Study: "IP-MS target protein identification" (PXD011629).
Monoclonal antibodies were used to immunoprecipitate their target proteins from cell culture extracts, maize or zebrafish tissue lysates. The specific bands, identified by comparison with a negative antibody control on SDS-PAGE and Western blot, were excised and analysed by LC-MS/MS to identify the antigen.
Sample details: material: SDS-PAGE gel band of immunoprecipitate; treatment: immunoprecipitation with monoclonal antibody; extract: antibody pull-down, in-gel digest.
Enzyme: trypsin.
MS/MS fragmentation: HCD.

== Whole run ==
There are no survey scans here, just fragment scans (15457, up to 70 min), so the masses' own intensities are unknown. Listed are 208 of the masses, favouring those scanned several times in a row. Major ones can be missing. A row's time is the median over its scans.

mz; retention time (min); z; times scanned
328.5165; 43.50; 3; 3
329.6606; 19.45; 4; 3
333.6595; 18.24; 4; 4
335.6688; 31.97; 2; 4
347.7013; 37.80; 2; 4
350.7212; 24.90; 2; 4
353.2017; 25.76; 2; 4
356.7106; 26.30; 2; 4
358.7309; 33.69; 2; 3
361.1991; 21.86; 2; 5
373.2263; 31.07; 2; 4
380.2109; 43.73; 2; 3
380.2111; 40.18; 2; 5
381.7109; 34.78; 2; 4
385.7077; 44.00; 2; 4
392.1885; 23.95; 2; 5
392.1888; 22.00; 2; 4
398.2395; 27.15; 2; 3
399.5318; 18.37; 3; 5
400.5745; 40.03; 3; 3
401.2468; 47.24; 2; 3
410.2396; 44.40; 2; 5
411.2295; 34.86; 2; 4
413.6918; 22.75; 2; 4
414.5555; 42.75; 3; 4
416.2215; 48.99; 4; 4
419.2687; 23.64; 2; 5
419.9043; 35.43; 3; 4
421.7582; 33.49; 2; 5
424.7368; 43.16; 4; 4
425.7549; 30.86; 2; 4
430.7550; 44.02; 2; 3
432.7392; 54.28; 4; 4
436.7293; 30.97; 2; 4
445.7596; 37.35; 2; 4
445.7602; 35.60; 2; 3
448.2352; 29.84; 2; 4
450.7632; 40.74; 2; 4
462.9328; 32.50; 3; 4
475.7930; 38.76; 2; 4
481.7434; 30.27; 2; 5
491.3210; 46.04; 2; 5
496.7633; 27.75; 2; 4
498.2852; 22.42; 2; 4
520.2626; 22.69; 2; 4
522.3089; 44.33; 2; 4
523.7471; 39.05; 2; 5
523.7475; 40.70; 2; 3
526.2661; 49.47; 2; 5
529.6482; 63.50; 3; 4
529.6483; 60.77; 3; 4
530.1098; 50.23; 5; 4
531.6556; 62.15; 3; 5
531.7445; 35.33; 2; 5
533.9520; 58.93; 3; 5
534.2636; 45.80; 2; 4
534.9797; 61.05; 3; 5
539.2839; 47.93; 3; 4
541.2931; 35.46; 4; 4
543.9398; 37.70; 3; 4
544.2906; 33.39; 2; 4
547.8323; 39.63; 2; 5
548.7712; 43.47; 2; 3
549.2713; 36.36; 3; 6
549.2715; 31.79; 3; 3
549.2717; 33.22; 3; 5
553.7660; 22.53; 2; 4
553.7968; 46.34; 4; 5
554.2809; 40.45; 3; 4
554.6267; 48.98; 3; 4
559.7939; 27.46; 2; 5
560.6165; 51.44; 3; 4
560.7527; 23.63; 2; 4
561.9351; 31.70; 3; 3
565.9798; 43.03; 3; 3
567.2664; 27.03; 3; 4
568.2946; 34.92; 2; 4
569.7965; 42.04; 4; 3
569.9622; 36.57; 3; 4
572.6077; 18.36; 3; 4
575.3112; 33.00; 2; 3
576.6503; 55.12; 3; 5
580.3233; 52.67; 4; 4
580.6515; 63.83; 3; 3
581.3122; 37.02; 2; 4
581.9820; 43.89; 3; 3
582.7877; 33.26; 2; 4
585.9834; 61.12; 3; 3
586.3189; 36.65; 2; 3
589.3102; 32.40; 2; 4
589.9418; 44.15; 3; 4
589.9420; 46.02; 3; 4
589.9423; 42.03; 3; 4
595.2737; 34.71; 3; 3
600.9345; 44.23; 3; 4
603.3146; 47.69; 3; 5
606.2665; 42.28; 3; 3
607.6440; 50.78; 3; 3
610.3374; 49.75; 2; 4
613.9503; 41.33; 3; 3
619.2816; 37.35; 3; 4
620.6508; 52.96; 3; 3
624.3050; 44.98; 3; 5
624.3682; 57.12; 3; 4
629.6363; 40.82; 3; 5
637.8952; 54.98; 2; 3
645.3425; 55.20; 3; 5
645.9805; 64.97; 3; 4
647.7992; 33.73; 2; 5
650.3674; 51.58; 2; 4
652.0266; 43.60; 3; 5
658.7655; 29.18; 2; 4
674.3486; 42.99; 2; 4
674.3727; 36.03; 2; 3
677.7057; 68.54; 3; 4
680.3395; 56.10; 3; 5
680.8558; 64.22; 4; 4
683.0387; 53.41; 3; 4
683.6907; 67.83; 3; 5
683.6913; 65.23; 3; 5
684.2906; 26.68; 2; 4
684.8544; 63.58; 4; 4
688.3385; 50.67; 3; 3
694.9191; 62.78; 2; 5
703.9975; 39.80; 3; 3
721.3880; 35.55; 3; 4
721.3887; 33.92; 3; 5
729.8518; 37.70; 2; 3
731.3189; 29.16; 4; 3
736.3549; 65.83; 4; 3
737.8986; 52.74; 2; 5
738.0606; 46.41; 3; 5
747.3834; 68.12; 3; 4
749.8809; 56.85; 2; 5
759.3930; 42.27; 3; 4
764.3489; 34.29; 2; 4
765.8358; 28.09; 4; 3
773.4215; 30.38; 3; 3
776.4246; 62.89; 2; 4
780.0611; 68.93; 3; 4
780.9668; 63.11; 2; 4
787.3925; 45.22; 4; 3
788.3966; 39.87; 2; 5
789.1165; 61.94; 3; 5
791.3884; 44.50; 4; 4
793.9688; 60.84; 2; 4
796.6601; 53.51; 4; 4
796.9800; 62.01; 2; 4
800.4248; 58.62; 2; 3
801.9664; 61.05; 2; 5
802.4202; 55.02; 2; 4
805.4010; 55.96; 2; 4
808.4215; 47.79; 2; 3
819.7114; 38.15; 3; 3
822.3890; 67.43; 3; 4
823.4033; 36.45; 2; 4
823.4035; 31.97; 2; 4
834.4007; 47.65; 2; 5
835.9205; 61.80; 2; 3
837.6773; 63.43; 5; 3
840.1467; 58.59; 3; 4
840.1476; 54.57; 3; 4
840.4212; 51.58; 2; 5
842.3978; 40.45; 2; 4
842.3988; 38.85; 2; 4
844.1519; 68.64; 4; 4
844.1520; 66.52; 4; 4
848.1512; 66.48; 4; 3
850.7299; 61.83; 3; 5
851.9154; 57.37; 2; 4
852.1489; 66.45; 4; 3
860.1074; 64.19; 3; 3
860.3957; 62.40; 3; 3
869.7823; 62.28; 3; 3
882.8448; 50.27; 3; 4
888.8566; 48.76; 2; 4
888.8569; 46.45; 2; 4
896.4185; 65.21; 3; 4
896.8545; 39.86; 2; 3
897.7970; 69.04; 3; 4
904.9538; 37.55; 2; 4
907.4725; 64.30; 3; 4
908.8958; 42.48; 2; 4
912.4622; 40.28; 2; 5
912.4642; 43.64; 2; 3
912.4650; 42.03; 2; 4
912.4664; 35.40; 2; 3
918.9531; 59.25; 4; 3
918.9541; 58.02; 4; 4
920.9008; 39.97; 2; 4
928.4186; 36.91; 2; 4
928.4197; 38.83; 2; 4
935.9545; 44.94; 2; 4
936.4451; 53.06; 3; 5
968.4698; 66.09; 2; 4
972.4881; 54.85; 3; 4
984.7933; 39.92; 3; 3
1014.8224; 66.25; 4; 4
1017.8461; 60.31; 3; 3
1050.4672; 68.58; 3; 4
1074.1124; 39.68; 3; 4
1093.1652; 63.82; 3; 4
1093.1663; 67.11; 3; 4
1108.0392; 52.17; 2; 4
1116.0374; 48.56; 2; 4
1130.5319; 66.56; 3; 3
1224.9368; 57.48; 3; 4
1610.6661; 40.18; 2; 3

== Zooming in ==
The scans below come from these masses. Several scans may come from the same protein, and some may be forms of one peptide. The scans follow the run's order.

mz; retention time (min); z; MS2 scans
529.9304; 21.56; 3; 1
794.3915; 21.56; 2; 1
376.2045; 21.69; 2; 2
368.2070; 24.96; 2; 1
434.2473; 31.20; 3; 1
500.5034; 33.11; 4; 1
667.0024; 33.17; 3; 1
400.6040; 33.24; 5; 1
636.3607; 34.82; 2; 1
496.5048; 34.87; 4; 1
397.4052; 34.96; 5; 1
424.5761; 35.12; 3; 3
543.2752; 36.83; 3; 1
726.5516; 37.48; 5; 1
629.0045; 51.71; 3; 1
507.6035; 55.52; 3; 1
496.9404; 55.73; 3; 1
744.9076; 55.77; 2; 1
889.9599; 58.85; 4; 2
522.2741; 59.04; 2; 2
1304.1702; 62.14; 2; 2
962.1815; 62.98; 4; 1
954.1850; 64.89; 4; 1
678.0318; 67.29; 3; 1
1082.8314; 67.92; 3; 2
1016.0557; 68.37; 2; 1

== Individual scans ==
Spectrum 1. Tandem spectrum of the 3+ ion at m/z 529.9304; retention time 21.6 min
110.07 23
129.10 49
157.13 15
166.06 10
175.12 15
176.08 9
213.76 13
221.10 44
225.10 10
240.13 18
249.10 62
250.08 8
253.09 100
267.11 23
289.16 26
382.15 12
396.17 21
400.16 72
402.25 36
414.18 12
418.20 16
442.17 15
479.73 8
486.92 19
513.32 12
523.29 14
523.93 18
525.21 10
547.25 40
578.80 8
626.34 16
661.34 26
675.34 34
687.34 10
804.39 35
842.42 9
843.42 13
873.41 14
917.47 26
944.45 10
First choice: EHFEKLEKEENR
ID confidence: 0.99
Other candidates: none close
From: cAMP-dependent protein kinase type I-beta regulatory subunit (PRKAR1B, P31321, Homo sapiens)
What each peak is: b2-18 = 249.10; y4 = 547.25; y6 = 804.39; y5 = 675.34; y7 = 917.47; y10^2 = 661.34; y2 = 289.16; H immonium = 110.07; b2 = 267.11; b3-18 = 396.17; y11^3 = 486.92; precursor-18^3 = 523.93; y3 = 418.20; y1 = 175.12; y8^2 = 523.29; b3 = 414.18; b4-18 = 525.21; y9-18^2 = 578.80

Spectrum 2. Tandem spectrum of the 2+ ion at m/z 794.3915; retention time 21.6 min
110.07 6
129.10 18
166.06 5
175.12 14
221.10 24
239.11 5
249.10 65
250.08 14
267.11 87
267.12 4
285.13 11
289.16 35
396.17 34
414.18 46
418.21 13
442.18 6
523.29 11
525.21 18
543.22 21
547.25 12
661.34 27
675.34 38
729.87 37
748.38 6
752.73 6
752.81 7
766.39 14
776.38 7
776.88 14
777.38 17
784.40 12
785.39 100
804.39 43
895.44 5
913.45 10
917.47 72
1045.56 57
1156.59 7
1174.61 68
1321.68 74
Same neutral mass as scan 1, in a different charge state and at about the same time. Shared peaks include scan 1's y2, y3, y4, y5, y6, y7, y8^2 and y10^2.
First choice: EHFEKLEKEENR
ID confidence: 0.99
Other candidates: none close
From: cAMP-dependent protein kinase type I-beta regulatory subunit (PRKAR1B, P31321, Homo sapiens)
What each peak is: precursor-18^2 = 785.39; b2 = 267.11; y10 = 1321.68; y7 = 917.47; y9 = 1174.61; b2-18 = 249.10; y8 = 1045.56; b3 = 414.18; y6 = 804.39; y5 = 675.34; y11^2 = 729.87; y2 = 289.16; b3-18 = 396.17; y10^2 = 661.34; b4 = 543.22; b4-18 = 525.21; y1 = 175.12; b6-18 = 766.39; y3 = 418.21; y4 = 547.25; b6 = 784.40; y8^2 = 523.29; internal-HF = 285.13; b7 = 913.45; y9-18 = 1156.59; H immonium = 110.07; b7-18 = 895.44; a2 = 239.11

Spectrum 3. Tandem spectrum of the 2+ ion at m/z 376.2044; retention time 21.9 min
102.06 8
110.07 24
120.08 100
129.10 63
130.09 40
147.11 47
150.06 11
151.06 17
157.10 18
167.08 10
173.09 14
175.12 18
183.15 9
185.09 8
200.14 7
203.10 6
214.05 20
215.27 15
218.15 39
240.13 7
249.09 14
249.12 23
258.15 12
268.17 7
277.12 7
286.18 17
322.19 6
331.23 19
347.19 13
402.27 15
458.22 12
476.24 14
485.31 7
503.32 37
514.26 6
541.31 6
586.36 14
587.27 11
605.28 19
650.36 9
First choice: TM[+15.9949]TALAK
ID confidence: 0.99
Other candidates: none close
From: cAMP-dependent protein kinase type I-beta regulatory subunit (PRKAR1B, P31321, Homo sapiens)
What each peak is: y1-18 = 129.10; y1 = 147.11; y1-17 = 130.09; y2 = 218.15; y5 = 503.32; y3 = 331.23; internal-TAL = 286.18; y4 = 402.27; b2 = 249.09; y6-64 = 586.36; y6 = 650.36; b2-64 = 185.09; y5-18 = 485.31; internal-TAL-18 = 268.17; y2-18 = 200.14

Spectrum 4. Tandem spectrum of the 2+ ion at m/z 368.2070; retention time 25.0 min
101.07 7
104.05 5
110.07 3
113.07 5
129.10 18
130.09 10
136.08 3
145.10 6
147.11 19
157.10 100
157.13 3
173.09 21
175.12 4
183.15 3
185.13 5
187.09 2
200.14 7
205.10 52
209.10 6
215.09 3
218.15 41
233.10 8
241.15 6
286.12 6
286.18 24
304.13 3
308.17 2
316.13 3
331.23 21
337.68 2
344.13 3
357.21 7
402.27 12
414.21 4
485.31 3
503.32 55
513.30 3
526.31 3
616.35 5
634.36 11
Compared with scan 3, this peptide measures about 15.99 Da lighter. The peaks in common include that scan's y1, y2, y3, y4 and y5. Moved by the same mass: that scan's b2 to 233.10, y6 to 634.36.
First choice: TMTALAK
ID confidence: 0.99
Other candidates: none close
From: cAMP-dependent protein kinase type I-beta regulatory subunit (PRKAR1B, P31321, Homo sapiens)
What each peak is: y5 = 503.32; a2 = 205.10; y2 = 218.15; internal-TAL = 286.18; internal-TA = 173.09; y3 = 331.23; y1 = 147.11; y1-18 = 129.10; y4 = 402.27; y6 = 634.36; y1-17 = 130.09; b2 = 233.10; y2-18 = 200.14; internal-TALA = 357.21; internal-MTA-18 = 286.12; internal-TA-28 = 145.10; y6-18 = 616.35; internal-AL = 185.13; M immonium = 104.05; b3-18 = 316.13; internal-MTA = 304.13; y5-18 = 485.31; b2-18 = 215.09; internal-AL-28 = 157.13

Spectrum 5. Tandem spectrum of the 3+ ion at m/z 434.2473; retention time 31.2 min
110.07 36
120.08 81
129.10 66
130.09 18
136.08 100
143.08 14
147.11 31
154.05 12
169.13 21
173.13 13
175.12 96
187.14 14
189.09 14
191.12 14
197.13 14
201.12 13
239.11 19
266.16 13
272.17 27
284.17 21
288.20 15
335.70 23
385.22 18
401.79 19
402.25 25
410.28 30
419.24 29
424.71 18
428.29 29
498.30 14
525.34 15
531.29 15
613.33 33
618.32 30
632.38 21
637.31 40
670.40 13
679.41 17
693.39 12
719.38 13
First choice: KVLSPYDLTHK
ID confidence: 0.99
Other candidates: none close
From: Large ribosomal subunit protein uL16m (MRPL16, Q9NX20, Homo sapiens)
What each peak is: Y immonium = 136.08; y1-18 = 129.10; H immonium = 110.07; y5 = 613.33; y1 = 147.11; b4-18 = 410.28; b4 = 428.29; b6-18^2 = 335.70; y2 = 284.17; y1-17 = 130.09; y3 = 385.22; b5 = 525.34; y4 = 498.30; y2-18 = 266.16

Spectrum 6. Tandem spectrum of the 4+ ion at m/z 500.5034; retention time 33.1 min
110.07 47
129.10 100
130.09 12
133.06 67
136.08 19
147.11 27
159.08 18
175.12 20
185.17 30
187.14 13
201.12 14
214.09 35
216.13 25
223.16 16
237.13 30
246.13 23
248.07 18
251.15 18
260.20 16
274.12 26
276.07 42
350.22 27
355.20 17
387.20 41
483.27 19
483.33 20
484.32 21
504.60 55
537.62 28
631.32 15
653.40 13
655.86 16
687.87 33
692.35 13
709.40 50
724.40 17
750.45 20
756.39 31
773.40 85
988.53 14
First choice: DC[+57.0215]IVHLC[+57.0215]ISKPERPM[+15.9949]K
ID confidence: 0.99
Other candidates: none close
From: cAMP-dependent protein kinase type I-beta regulatory subunit (PRKAR1B, P31321, Homo sapiens)
What each peak is: y1-18 = 129.10; y6 = 773.40; y12^3 = 504.60; y6-64 = 709.40; H immonium = 110.07; b2 = 276.07; y6^2 = 387.20; y11^2 = 687.87; y12^2 = 756.39; y13^3 = 537.62; internal-IVH = 350.22; y1 = 147.11; a2 = 248.07; y12-64^2 = 724.40; y6-64^2 = 355.20; y11-64^2 = 655.86; y10^2 = 631.32; y8 = 988.53; y1-17 = 130.09

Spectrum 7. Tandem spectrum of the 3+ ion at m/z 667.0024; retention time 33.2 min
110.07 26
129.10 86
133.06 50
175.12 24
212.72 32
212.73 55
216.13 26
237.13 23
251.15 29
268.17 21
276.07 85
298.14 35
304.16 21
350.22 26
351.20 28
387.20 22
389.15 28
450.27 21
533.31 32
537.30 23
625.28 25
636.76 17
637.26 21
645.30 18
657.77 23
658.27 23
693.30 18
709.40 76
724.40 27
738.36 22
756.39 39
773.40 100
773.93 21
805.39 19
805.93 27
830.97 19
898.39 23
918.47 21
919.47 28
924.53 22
Same neutral mass as scan 6, at another charge and at about the same time. The peaks in common include scan 6's b2, y6 and y6^2.
First choice: DC[+57.0215]IVHLC[+57.0215]ISKPERPM[+15.9949]K
ID confidence: 0.90
Other candidates: none close
From: cAMP-dependent protein kinase type I-beta regulatory subunit (PRKAR1B, P31321, Homo sapiens)
What each peak is: y6 = 773.40; y1-18 = 129.10; b2 = 276.07; y6-64 = 709.40; b3 = 389.15; y13^2 = 805.93; internal-IVH = 350.22; H immonium = 110.07; b5 = 625.28; b7 = 898.39; b6 = 738.36; y8-64 = 924.53; y6^2 = 387.20; y13-64^2 = 773.93

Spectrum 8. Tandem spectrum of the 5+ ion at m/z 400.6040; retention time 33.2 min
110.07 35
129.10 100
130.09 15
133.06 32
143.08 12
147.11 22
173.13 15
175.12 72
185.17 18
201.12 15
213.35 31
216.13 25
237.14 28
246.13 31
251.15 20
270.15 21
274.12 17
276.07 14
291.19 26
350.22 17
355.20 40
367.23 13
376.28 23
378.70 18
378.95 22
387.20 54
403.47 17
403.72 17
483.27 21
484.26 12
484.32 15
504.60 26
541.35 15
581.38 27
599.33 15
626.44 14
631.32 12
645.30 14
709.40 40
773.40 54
Same neutral mass as scan 6, in a different charge state and at about the same time. Shared peaks include scan 6's b2, y1, y6, y6^2, y10^2 and y12^3.
First choice: DC[+57.0215]IVHLC[+57.0215]ISKPERPM[+15.9949]K
ID confidence: 0.90
Other candidates: none close
From: cAMP-dependent protein kinase type I-beta regulatory subunit (PRKAR1B, P31321, Homo sapiens)
What each peak is: y1-18 = 129.10; y6 = 773.40; y6^2 = 387.20; y6-64 = 709.40; y6-64^2 = 355.20; H immonium = 110.07; y12^3 = 504.60; y1 = 147.11; internal-IVH = 350.22; y1-17 = 130.09; b2 = 276.07; y10^2 = 631.32

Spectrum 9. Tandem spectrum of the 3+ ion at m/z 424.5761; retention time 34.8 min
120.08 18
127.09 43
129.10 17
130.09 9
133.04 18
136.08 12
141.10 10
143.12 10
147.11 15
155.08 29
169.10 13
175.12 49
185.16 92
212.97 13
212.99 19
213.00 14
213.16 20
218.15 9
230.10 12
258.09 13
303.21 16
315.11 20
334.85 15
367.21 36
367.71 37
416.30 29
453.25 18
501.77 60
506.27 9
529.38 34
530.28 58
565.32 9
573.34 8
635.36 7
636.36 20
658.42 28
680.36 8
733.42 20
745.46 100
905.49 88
First choice: VLGPC[+57.0215]SEILKR
ID confidence: 0.99
Other candidates: none close
From: cAMP-dependent protein kinase type I-beta regulatory subunit (PRKAR1B, P31321, Homo sapiens)
What each peak is: y6 = 745.46; a2 = 185.16; y7 = 905.49; y8^2 = 501.77; y9^2 = 530.28; y1 = 175.12; internal-GP-28 = 127.09; y4 = 529.38; internal-GP = 155.08; y3 = 416.30; y5 = 658.42; precursor^2 = 636.36; internal-GPC[+57.0215] = 315.11; b2 = 213.16; y7^2 = 453.25; C(cam) immonium = 133.04; y2 = 303.21; y8^3 = 334.85; internal-PC[+57.0215] = 258.09; internal-PC[+57.0215]-28 = 230.10

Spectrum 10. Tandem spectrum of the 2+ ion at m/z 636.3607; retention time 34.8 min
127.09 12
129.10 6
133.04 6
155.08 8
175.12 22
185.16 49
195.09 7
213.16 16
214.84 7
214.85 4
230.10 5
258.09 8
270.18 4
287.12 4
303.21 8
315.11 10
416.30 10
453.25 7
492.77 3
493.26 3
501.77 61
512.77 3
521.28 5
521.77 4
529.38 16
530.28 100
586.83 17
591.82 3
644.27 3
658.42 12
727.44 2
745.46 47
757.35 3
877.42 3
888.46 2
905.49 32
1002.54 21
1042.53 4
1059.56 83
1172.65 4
The same neutral mass as scan 9, in a different charge state and at about the same time. The peaks in common include that scan's y3, y4, y5, y6, y7, y7^2, y8^2 and y9^2.
First choice: VLGPC[+57.0215]SEILKR
ID confidence: 0.99
Other candidates: none close
From: cAMP-dependent protein kinase type I-beta regulatory subunit (PRKAR1B, P31321, Homo sapiens)
What each peak is: y9^2 = 530.28; y9 = 1059.56; y8^2 = 501.77; a2 = 185.16; y6 = 745.46; y7 = 905.49; y1 = 175.12; y8 = 1002.54; y10^2 = 586.83; y4 = 529.38; b2 = 213.16; y5 = 658.42; internal-GP-28 = 127.09; y3 = 416.30; internal-GPC[+57.0215] = 315.11; internal-GP = 155.08; y2 = 303.21; internal-PC[+57.0215] = 258.09; y7^2 = 453.25; C(cam) immonium = 133.04; internal-PC[+57.0215]-28 = 230.10; y9-18^2 = 521.28; y9-17 = 1042.53; b3 = 270.18; y10 = 1172.65; y9-17^2 = 521.77; y8-17^2 = 493.26; y8-18^2 = 492.77; y6-18 = 727.44; y7-17 = 888.46

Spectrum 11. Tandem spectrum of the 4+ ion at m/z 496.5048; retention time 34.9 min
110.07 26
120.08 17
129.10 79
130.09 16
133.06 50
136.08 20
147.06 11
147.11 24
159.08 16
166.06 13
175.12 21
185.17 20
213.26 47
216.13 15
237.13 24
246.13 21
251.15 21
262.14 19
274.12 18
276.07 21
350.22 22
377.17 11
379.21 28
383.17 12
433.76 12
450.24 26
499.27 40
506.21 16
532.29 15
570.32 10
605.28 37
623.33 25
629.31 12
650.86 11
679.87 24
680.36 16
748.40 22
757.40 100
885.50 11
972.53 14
Compared with scan 8, the neutral mass is about 15.99 Da lighter. Recurring here: that scan's b2 and y1. Moved by the same mass, divided by the ion's charge: scan 8's y6 to 757.40, y6^2 to 379.21, y10^2 to 623.33, y12^3 to 499.27.
First choice: DC[+57.0215]IVHLC[+57.0215]ISKPERPMK
ID confidence: 0.99
Other candidates: none close
From: cAMP-dependent protein kinase type I-beta regulatory subunit (PRKAR1B, P31321, Homo sapiens)
What each peak is: y6 = 757.40; y1-18 = 129.10; y12^3 = 499.27; y6^2 = 379.21; H immonium = 110.07; y10^2 = 623.33; y11^2 = 679.87; y1 = 147.11; y12^2 = 748.40; internal-IVH = 350.22; b2 = 276.07; y1-17 = 130.09; y13^3 = 532.29; y8 = 972.53; y7 = 885.50

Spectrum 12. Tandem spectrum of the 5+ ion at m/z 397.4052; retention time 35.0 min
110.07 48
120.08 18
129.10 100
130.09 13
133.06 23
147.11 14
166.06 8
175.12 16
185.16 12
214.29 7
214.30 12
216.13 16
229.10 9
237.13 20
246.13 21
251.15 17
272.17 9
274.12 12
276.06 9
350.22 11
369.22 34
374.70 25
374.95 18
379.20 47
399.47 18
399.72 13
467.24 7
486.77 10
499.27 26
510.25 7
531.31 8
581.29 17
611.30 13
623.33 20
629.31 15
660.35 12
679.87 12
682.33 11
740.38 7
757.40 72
The same neutral mass as scan 11, at another charge and at about the same time. The peaks in common include that scan's b2, y1, y6, y6^2, y10^2, y11^2 and y12^3.
First choice: DC[+57.0215]IVHLC[+57.0215]ISKPERPMK
ID confidence: 0.99
Other candidates: none close
From: cAMP-dependent protein kinase type I-beta regulatory subunit (PRKAR1B, P31321, Homo sapiens)
What each peak is: y1-18 = 129.10; y6 = 757.40; H immonium = 110.07; y6^2 = 379.20; y12^3 = 499.27; y10^2 = 623.33; y1 = 147.11; internal-PERPM = 611.30; y1-17 = 130.09; y5 = 660.35; y11^2 = 679.87; internal-IVH = 350.22; y8^2 = 486.77; b2 = 276.06; y4 = 531.31; y6-17 = 740.38; internal-C[+57.0215]IVH = 510.25

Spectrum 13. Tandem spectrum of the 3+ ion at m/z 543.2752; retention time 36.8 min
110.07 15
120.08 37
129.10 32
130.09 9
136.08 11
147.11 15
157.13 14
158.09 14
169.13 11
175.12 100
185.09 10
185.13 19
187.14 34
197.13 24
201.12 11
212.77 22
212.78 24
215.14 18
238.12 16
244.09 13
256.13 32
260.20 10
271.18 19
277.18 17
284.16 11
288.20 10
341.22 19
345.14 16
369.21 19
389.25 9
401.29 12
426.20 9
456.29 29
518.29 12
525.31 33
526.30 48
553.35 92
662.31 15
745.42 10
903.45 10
First choice: TLNEADC[+57.0215]ATVPPAIR
ID confidence: 0.90
Other candidates: none close
From: Succinate dehydrogenase [ubiquinone] flavoprotein subunit, mitochondrial (SDHA, P31040, Homo sapiens)
What each peak is: y1 = 175.12; y5 = 553.35; a2 = 187.14; y4 = 456.29; b2-18 = 197.13; internal-AI = 185.13; internal-ATVP = 369.21; y2-17 = 271.18; b2 = 215.14; y5^2 = 277.18; y1-17 = 158.09; internal-AI-28 = 157.13; internal-NE = 244.09; internal-TV = 201.12; y2 = 288.20

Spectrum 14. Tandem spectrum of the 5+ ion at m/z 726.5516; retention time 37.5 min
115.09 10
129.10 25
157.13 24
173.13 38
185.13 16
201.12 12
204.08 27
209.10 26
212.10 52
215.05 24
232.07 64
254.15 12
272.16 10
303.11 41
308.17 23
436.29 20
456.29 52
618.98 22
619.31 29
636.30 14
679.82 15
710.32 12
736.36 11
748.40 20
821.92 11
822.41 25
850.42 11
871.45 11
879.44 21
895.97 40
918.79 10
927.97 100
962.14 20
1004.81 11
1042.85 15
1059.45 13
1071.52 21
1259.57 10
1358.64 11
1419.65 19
First choice: AC[+57.0215]ALSIEESC[+57.0215]R[+0.9840]PGDKVPPIKPNAGEESVM[+15.9949]NLDK
ID confidence: 0.25
Other candidates: AC[+57.0215]ALSIEESC[+57.0215]RPGDKVPPIKPNAGEESVM[+15.9949]NLDK selected as M+1 (0.10)
From: Succinate dehydrogenase [ubiquinone] flavoprotein subunit, mitochondrial (SDHA, P31040, Homo sapiens), if the peptide is right
What each peak is (top candidate): y17^2 = 927.97; b2 = 232.07; internal-PN = 212.10; b3 = 303.11; y17-64^2 = 895.97; internal-LS-28 = 173.13; y17^3+i = 619.31; a2 = 204.08; y7 = 822.41; y1-18 = 129.10; internal-AL-28 = 157.13; y17^3 = 618.98; y16^2 = 879.44; internal-PPIK = 436.29; y26^3 = 962.14; y13 = 1419.65; internal-AL = 185.13; y28^3 = 1042.85; y5 = 636.30; internal-ALS-18 = 254.15; y13^2 = 710.32; internal-LS = 201.12; y15-18^2 = 821.92; b24^3 = 850.42; internal-ALS = 272.16

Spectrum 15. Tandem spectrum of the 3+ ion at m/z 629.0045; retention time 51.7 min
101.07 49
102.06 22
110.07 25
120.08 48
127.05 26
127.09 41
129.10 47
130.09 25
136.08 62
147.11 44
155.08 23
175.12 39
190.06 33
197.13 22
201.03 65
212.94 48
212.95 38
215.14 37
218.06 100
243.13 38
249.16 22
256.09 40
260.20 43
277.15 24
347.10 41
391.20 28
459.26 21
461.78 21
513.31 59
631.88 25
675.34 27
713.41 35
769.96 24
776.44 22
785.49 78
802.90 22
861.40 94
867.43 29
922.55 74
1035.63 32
First choice: GC[+57.0215]ELYVQLHGIQQVLK
ID confidence: 0.99
Other candidates: none close
From: cAMP-dependent protein kinase type I-beta regulatory subunit (PRKAR1B, P31321, Homo sapiens)
What each peak is: b2 = 218.06; y7 = 785.49; y8 = 922.55; Y immonium = 136.08; Q immonium = 101.07; y1-18 = 129.10; y1 = 147.11; y2 = 260.20; b3 = 347.10; internal-EL = 243.13; internal-EL-28 = 215.14; y12^2 = 713.41; a2 = 190.06; y9 = 1035.63; internal-YVQ = 391.20; y1-17 = 130.09; y11^2 = 631.88; H immonium = 110.07; y13^2 = 769.96; internal-LY = 277.15; internal-LY-28 = 249.16; E immonium = 102.06; y8^2 = 461.78

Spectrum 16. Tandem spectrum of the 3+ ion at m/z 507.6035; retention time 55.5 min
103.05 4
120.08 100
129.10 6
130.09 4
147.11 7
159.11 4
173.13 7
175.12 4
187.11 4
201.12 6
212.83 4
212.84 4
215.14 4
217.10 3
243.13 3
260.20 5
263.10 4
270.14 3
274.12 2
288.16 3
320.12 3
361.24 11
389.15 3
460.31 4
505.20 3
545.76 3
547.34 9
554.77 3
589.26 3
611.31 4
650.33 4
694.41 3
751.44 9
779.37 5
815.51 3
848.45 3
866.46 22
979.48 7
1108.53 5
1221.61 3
First choice: VSILESLEKW[+31.9898]ER
ID confidence: 0.90
Other candidates: none close
From: cAMP-dependent protein kinase type I-beta regulatory subunit (PRKAR1B, P31321, Homo sapiens)
What each peak is: y7 = 979.48; y8 = 1108.53; y5 = 779.37; y4 = 650.33; y9^2 = 611.31; a2 = 159.11; y1 = 175.12; b2 = 187.11; y9 = 1221.61; y8-18^2 = 545.76; y8^2 = 554.77; y3-17 = 505.20

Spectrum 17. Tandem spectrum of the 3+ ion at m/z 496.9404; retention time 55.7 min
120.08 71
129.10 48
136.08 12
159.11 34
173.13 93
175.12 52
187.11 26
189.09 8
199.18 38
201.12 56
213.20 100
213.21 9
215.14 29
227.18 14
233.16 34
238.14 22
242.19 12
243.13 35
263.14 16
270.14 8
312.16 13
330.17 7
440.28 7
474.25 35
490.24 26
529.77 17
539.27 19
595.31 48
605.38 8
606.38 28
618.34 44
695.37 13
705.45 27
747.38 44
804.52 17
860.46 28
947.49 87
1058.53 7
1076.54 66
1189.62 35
Compared with scan 16, this peptide measures about 31.99 Da lighter. Shared peaks include that scan's b2 and y1. Shifted by that mass: that scan's y4 to 618.34, y5 to 747.38, y7 to 947.49, y8 to 1076.54, y9 to 1189.62.
First choice: VSILESLEKWER
ID confidence: 0.99
Other candidates: none close
From: cAMP-dependent protein kinase type I-beta regulatory subunit (PRKAR1B, P31321, Homo sapiens)
What each peak is: internal-SI-28 = 173.13; y7 = 947.49; y8 = 1076.54; internal-SI = 201.12; y1 = 175.12; y9^2 = 595.31; y4 = 618.34; y5 = 747.38; internal-IL-28 = 199.18; y9 = 1189.62; internal-LE = 243.13; y7^2 = 474.25; a2 = 159.11; internal-LE-28 = 215.14; y6 = 860.46; y3 = 490.24; b2 = 187.11; y8-18^2 = 529.77; internal-IL = 227.18; y11^2 = 695.37; internal-LES-18 = 312.16; y8-18 = 1058.53; internal-LES = 330.17

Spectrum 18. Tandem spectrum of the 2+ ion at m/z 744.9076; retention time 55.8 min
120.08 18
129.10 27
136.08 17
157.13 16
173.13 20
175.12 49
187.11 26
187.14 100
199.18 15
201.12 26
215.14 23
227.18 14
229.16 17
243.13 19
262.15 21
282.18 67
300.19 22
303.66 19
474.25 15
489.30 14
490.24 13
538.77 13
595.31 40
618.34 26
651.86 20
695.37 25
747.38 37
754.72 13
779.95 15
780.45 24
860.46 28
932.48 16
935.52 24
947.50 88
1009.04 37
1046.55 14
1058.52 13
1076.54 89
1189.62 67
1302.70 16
The same neutral mass as scan 17, at another charge and at about the same time. Shared peaks include scan 17's y5, y6, y7, y7^2, y8, y9, y9^2 and y11^2.
First choice: VSILESLEKWER
ID confidence: 0.99
Other candidates: none close
From: cAMP-dependent protein kinase type I-beta regulatory subunit (PRKAR1B, P31321, Homo sapiens)
What each peak is: y8 = 1076.54; y7 = 947.50; y9 = 1189.62; b3-18 = 282.18; y1 = 175.12; y9^2 = 595.31; y5 = 747.38; y6 = 860.46; internal-SI = 201.12; y4 = 618.34; b2 = 187.11; y11^2 = 695.37; internal-LE-28 = 215.14; b3 = 300.19; y10^2 = 651.86; internal-SI-28 = 173.13; internal-LE = 243.13; y10 = 1302.70; internal-IL-28 = 199.18; y7^2 = 474.25; internal-IL = 227.18; y8-18 = 1058.52; y3 = 490.24; y8^2 = 538.77

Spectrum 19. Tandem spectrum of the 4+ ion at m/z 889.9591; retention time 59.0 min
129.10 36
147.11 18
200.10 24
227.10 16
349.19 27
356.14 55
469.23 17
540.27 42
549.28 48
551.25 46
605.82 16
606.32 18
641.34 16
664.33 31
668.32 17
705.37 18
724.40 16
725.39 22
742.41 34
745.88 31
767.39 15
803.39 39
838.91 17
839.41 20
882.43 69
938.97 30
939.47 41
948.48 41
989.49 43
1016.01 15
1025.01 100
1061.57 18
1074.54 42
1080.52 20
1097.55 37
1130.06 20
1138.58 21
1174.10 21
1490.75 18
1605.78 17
First choice: unknown

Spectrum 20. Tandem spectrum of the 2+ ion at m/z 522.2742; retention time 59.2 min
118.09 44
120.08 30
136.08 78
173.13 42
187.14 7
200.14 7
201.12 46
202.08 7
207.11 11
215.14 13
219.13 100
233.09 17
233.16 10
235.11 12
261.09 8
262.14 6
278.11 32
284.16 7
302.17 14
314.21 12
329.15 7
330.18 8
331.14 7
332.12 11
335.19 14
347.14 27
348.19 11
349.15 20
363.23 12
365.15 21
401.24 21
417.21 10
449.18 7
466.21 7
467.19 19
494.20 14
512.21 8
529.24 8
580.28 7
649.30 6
First choice: YNSFISLTV
ID confidence: 0.99
Other candidates: none close
From: cAMP-dependent protein kinase type I-beta regulatory subunit (PRKAR1B, P31321, Homo sapiens)
What each peak is: y2 = 219.13; Y immonium = 136.08; y2-18 = 201.12; y1 = 118.09; b2 = 278.11; F immonium = 120.08; b3-18 = 347.14; y4-18 = 401.24; b3 = 365.15; internal-NSF = 349.15; b4-18 = 494.20; internal-SLT = 302.17; internal-LT = 215.14; internal-SF = 235.11; y3-18 = 314.21; internal-SFI = 348.19; internal-SF-28 = 207.11; b2-17 = 261.09; internal-SFI-18 = 330.18; b4 = 512.21; internal-NSF-18 = 331.14; internal-NS = 202.08; internal-SLT-18 = 284.16; internal-LT-28 = 187.14

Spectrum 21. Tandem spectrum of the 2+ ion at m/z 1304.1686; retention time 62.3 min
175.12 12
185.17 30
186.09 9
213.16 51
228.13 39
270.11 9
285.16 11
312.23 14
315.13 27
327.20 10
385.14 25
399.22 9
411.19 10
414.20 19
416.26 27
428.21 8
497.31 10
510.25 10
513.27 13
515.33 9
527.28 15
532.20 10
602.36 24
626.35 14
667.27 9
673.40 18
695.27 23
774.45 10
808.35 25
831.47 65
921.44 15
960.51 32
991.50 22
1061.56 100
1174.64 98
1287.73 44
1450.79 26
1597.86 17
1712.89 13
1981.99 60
First choice: IVVQGEPGDDFYIITEGTASVLQR
ID confidence: 0.99
Other candidates: none close
From: cAMP-dependent protein kinase type I-beta regulatory subunit (PRKAR1B, P31321, Homo sapiens)
What each peak is: y10 = 1061.56; y11 = 1174.64; y8 = 831.47; y18 = 1981.99; b2 = 213.16; y12 = 1287.73; internal-VQ = 228.13; y9 = 960.51; a2 = 185.17; y3 = 416.26; internal-QGE = 315.13; y13 = 1450.79; internal-PGDD = 385.14; y5 = 602.36; internal-PGDDFY = 695.27; y18^2 = 991.50; internal-VQGE = 414.20; y6 = 673.40; y14 = 1597.86; b3 = 312.23; b6 = 626.35; y15 = 1712.89; y1 = 175.12; internal-VQG = 285.16; y7 = 774.45; internal-PGDDF = 532.20; internal-VVQ = 327.20; b5 = 497.31; internal-QG = 186.09; y4 = 515.33; internal-PGD = 270.11

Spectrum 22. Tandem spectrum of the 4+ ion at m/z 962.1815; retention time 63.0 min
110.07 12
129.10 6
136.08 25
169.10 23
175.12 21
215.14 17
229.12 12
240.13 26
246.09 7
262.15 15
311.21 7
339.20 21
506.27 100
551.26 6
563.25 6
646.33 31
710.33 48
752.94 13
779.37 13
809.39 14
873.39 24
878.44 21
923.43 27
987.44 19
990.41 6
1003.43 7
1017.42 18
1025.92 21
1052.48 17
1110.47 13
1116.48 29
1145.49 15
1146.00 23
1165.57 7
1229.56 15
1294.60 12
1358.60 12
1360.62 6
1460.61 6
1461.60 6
First choice: GSDW[+31.9898]LGDQDAIHYMTEQAPAAVVELENYGM[+15.9949]PFSR
ID confidence: 0.25
Other candidates: GSDWLGDQDAIHYM[+31.9898]TEQAPAAVVELENYGM[+15.9949]PFSR (0.10)
From: Succinate dehydrogenase [ubiquinone] flavoprotein subunit, mitochondrial (SDHA, P31040, Homo sapiens), if the peptide is right
What each peak is (top candidate): y4 = 506.27; y6 = 710.33; y6-64 = 646.33; y9 = 1116.48; y8-64 = 923.43; internal-APA = 240.13; Y immonium = 136.08; y7 = 873.39; b21^2+i = 1146.00; internal-AP = 169.10; internal-PAAV = 339.20; b18^2 = 1025.92; y1 = 175.12; y8 = 987.44; b18-17^2 = 1017.42; y9-64 = 1052.48; y10 = 1229.56; b21^2 = 1145.49; y2 = 262.15; y7-64 = 809.39; y11 = 1358.60; y11-64 = 1294.60; internal-VE = 229.12; H immonium = 110.07; y10-64 = 1165.57; b17^2 = 990.41

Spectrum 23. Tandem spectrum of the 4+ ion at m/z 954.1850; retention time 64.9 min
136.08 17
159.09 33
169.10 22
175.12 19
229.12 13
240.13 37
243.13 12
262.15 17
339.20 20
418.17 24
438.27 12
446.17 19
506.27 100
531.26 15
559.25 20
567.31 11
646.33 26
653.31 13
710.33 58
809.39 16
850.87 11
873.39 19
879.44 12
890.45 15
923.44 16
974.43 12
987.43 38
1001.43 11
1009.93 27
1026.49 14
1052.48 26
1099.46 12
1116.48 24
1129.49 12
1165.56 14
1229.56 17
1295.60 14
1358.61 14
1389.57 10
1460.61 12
First choice: GSDWLGDQDAIHYMTEQAPAAVVELENYGM[+15.9949]PFSR
ID confidence: 0.90
Other candidates: none close
From: Succinate dehydrogenase [ubiquinone] flavoprotein subunit, mitochondrial (SDHA, P31040, Homo sapiens)
What each peak is: y4 = 506.27; y6 = 710.33; y8 = 987.43; internal-APA = 240.13; W immonium = 159.09; b18^2 = 1009.93; y6-64 = 646.33; y9-64 = 1052.48; y9 = 1116.48; a4 = 418.17; internal-AP = 169.10; internal-PAAV = 339.20; b5 = 559.25; y7 = 873.39; b4 = 446.17; y1 = 175.12; y2 = 262.15; Y immonium = 136.08; y10 = 1229.56; y8-64 = 923.44; y7-64 = 809.39; a5 = 531.26; y10-64 = 1165.56; y11 = 1358.61; internal-VE = 229.12; y5 = 653.31; b21^2 = 1129.49; internal-PAAVV = 438.27; y9-17 = 1099.46; internal-EL = 243.13; b18-17^2 = 1001.43; internal-PAAVVE = 567.31

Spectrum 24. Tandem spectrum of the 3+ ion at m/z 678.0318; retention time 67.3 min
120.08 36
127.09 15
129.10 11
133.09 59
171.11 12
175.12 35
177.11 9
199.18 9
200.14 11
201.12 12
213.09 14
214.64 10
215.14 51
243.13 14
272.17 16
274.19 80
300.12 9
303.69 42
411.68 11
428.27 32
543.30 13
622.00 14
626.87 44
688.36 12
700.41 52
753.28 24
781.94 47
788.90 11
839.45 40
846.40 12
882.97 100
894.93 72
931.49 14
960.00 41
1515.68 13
First choice: LGPSDYFGEIALLLN[+0.9840]RPR
ID confidence: 0.98
Other candidates: none close
From: cAMP-dependent protein kinase type I-beta regulatory subunit (PRKAR1B, P31321, Homo sapiens)
What each peak is: y15^2 = 882.97; y12^2 = 700.41; internal-EI-28 = 215.14; y13^2 = 781.94; y11^2 = 626.87; y17^2 = 960.00; y14^2 = 839.45; F immonium = 120.08; y1 = 175.12; y3 = 428.27; y2 = 272.17; internal-EI = 243.13; y16^2 = 931.49; y4 = 543.30; b2 = 171.11; y3^2 = 214.64; internal-PSD = 300.12

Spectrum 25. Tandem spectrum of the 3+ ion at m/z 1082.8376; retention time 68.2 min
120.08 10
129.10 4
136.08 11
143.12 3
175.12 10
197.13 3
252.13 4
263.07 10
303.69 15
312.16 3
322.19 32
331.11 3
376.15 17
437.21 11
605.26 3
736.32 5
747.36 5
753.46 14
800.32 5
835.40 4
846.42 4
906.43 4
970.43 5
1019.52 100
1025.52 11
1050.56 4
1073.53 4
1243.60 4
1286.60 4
First choice: unassigned

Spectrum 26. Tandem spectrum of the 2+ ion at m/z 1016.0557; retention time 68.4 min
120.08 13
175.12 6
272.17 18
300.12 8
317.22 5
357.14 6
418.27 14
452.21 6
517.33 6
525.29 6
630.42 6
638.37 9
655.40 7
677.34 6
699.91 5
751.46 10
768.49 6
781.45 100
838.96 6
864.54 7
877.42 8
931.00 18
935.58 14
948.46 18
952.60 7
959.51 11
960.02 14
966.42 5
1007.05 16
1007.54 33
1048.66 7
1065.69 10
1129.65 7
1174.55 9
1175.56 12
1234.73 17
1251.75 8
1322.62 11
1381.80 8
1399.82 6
Against scan 24, this peptide measures about 0.98 Da lighter. The peaks in common include scan 24's y1 and y2. Moved by the same mass, divided by the ion's charge: scan 24's y12^2 to 699.91, y13^2 to 781.45, y14^2 to 838.96, y16^2 to 931.00, y17^2 to 959.51.
First choice: LGPSDYFGEIALLLNRPR
ID confidence: 0.99
Other candidates: none close
From: cAMP-dependent protein kinase type I-beta regulatory subunit (PRKAR1B, P31321, Homo sapiens)
What each peak is: y13^2 = 781.45; precursor-17^2 = 1007.54; y16^2 = 931.00; y2 = 272.17; y11-17 = 1234.73; precursor-18^2 = 1007.05; y17^2+i = 960.02; y8-17 = 935.58; F immonium = 120.08; y17^2 = 959.51; y9 = 1065.69; y6-17 = 751.46; y5-17 = 638.37; y11 = 1251.75; internal-PSD = 300.12; y12-17 = 1381.80; y5 = 655.40; y8 = 952.60; y9-17 = 1048.66; y7-17 = 864.54; y1 = 175.12; y4-17 = 525.29; internal-GPSD = 357.14; b5-18 = 452.21; y6 = 768.49; y14^2 = 838.96; y12^2 = 699.91; b9 = 966.42

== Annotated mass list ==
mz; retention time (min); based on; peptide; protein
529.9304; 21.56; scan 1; EHFEKLEKEENR; PRKAR1B
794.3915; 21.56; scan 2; EHFEKLEKEENR; PRKAR1B
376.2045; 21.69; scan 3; TM[+15.9949]TALAK; PRKAR1B
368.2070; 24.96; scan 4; TMTALAK; PRKAR1B
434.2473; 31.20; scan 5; KVLSPYDLTHK; MRPL16
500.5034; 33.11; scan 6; DC[+57.0215]IVHLC[+57.0215]ISKPERPM[+15.9949]K; PRKAR1B
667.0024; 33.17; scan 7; DC[+57.0215]IVHLC[+57.0215]ISKPERPM[+15.9949]K; PRKAR1B
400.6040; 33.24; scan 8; DC[+57.0215]IVHLC[+57.0215]ISKPERPM[+15.9949]K; PRKAR1B
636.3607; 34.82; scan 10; VLGPC[+57.0215]SEILKR; PRKAR1B
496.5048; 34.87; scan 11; DC[+57.0215]IVHLC[+57.0215]ISKPERPMK; PRKAR1B
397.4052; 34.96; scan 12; DC[+57.0215]IVHLC[+57.0215]ISKPERPMK; PRKAR1B
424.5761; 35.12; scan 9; VLGPC[+57.0215]SEILKR; PRKAR1B
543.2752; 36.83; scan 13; TLNEADC[+57.0215]ATVPPAIR; SDHA
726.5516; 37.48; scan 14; AC[+57.0215]ALSIEESC[+57.0215]R[+0.9840]PGDKVPPIKPNAGEESVM[+15.9949]NLDK (only a guess); SDHA, if the peptide is right
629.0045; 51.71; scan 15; GC[+57.0215]ELYVQLHGIQQVLK; PRKAR1B
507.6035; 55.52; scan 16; VSILESLEKW[+31.9898]ER; PRKAR1B
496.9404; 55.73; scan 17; VSILESLEKWER; PRKAR1B
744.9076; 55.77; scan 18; VSILESLEKWER; PRKAR1B
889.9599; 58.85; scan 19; not assigned; -
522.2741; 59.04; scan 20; YNSFISLTV; PRKAR1B
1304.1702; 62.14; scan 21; IVVQGEPGDDFYIITEGTASVLQR; PRKAR1B
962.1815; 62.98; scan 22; GSDW[+31.9898]LGDQDAIHYMTEQAPAAVVELENYGM[+15.9949]PFSR (only a guess); SDHA, if the peptide is right
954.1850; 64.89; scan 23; GSDWLGDQDAIHYMTEQAPAAVVELENYGM[+15.9949]PFSR; SDHA
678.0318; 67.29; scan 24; LGPSDYFGEIALLLN[+0.9840]RPR; PRKAR1B
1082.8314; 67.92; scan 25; not assigned; -
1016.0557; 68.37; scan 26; LGPSDYFGEIALLLNRPR; PRKAR1B

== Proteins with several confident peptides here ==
- Scans 1, 2, 3, 4, 6, 7, 8, 9, 10, 11, 12, 15, 16, 17, 18, 20, 21, 24 and 26: 9 peptides of cAMP-dependent protein kinase type I-beta regulatory subunit (PRKAR1B, P31321, Homo sapiens). These scans cover residues 17-48, 52-63, 124-130, 253-264, 282-305, 318-335, 358-368 and 373-381 of its 381 residues.
- Scans 13 and 23: 2 peptides of Succinate dehydrogenase [ubiquinone] flavoprotein subunit, mitochondrial (SDHA, P31040, Homo sapiens). These scans cover residues 129-162 and 648-662 of its 664 residues. Scans 14 and 22 may belong here too.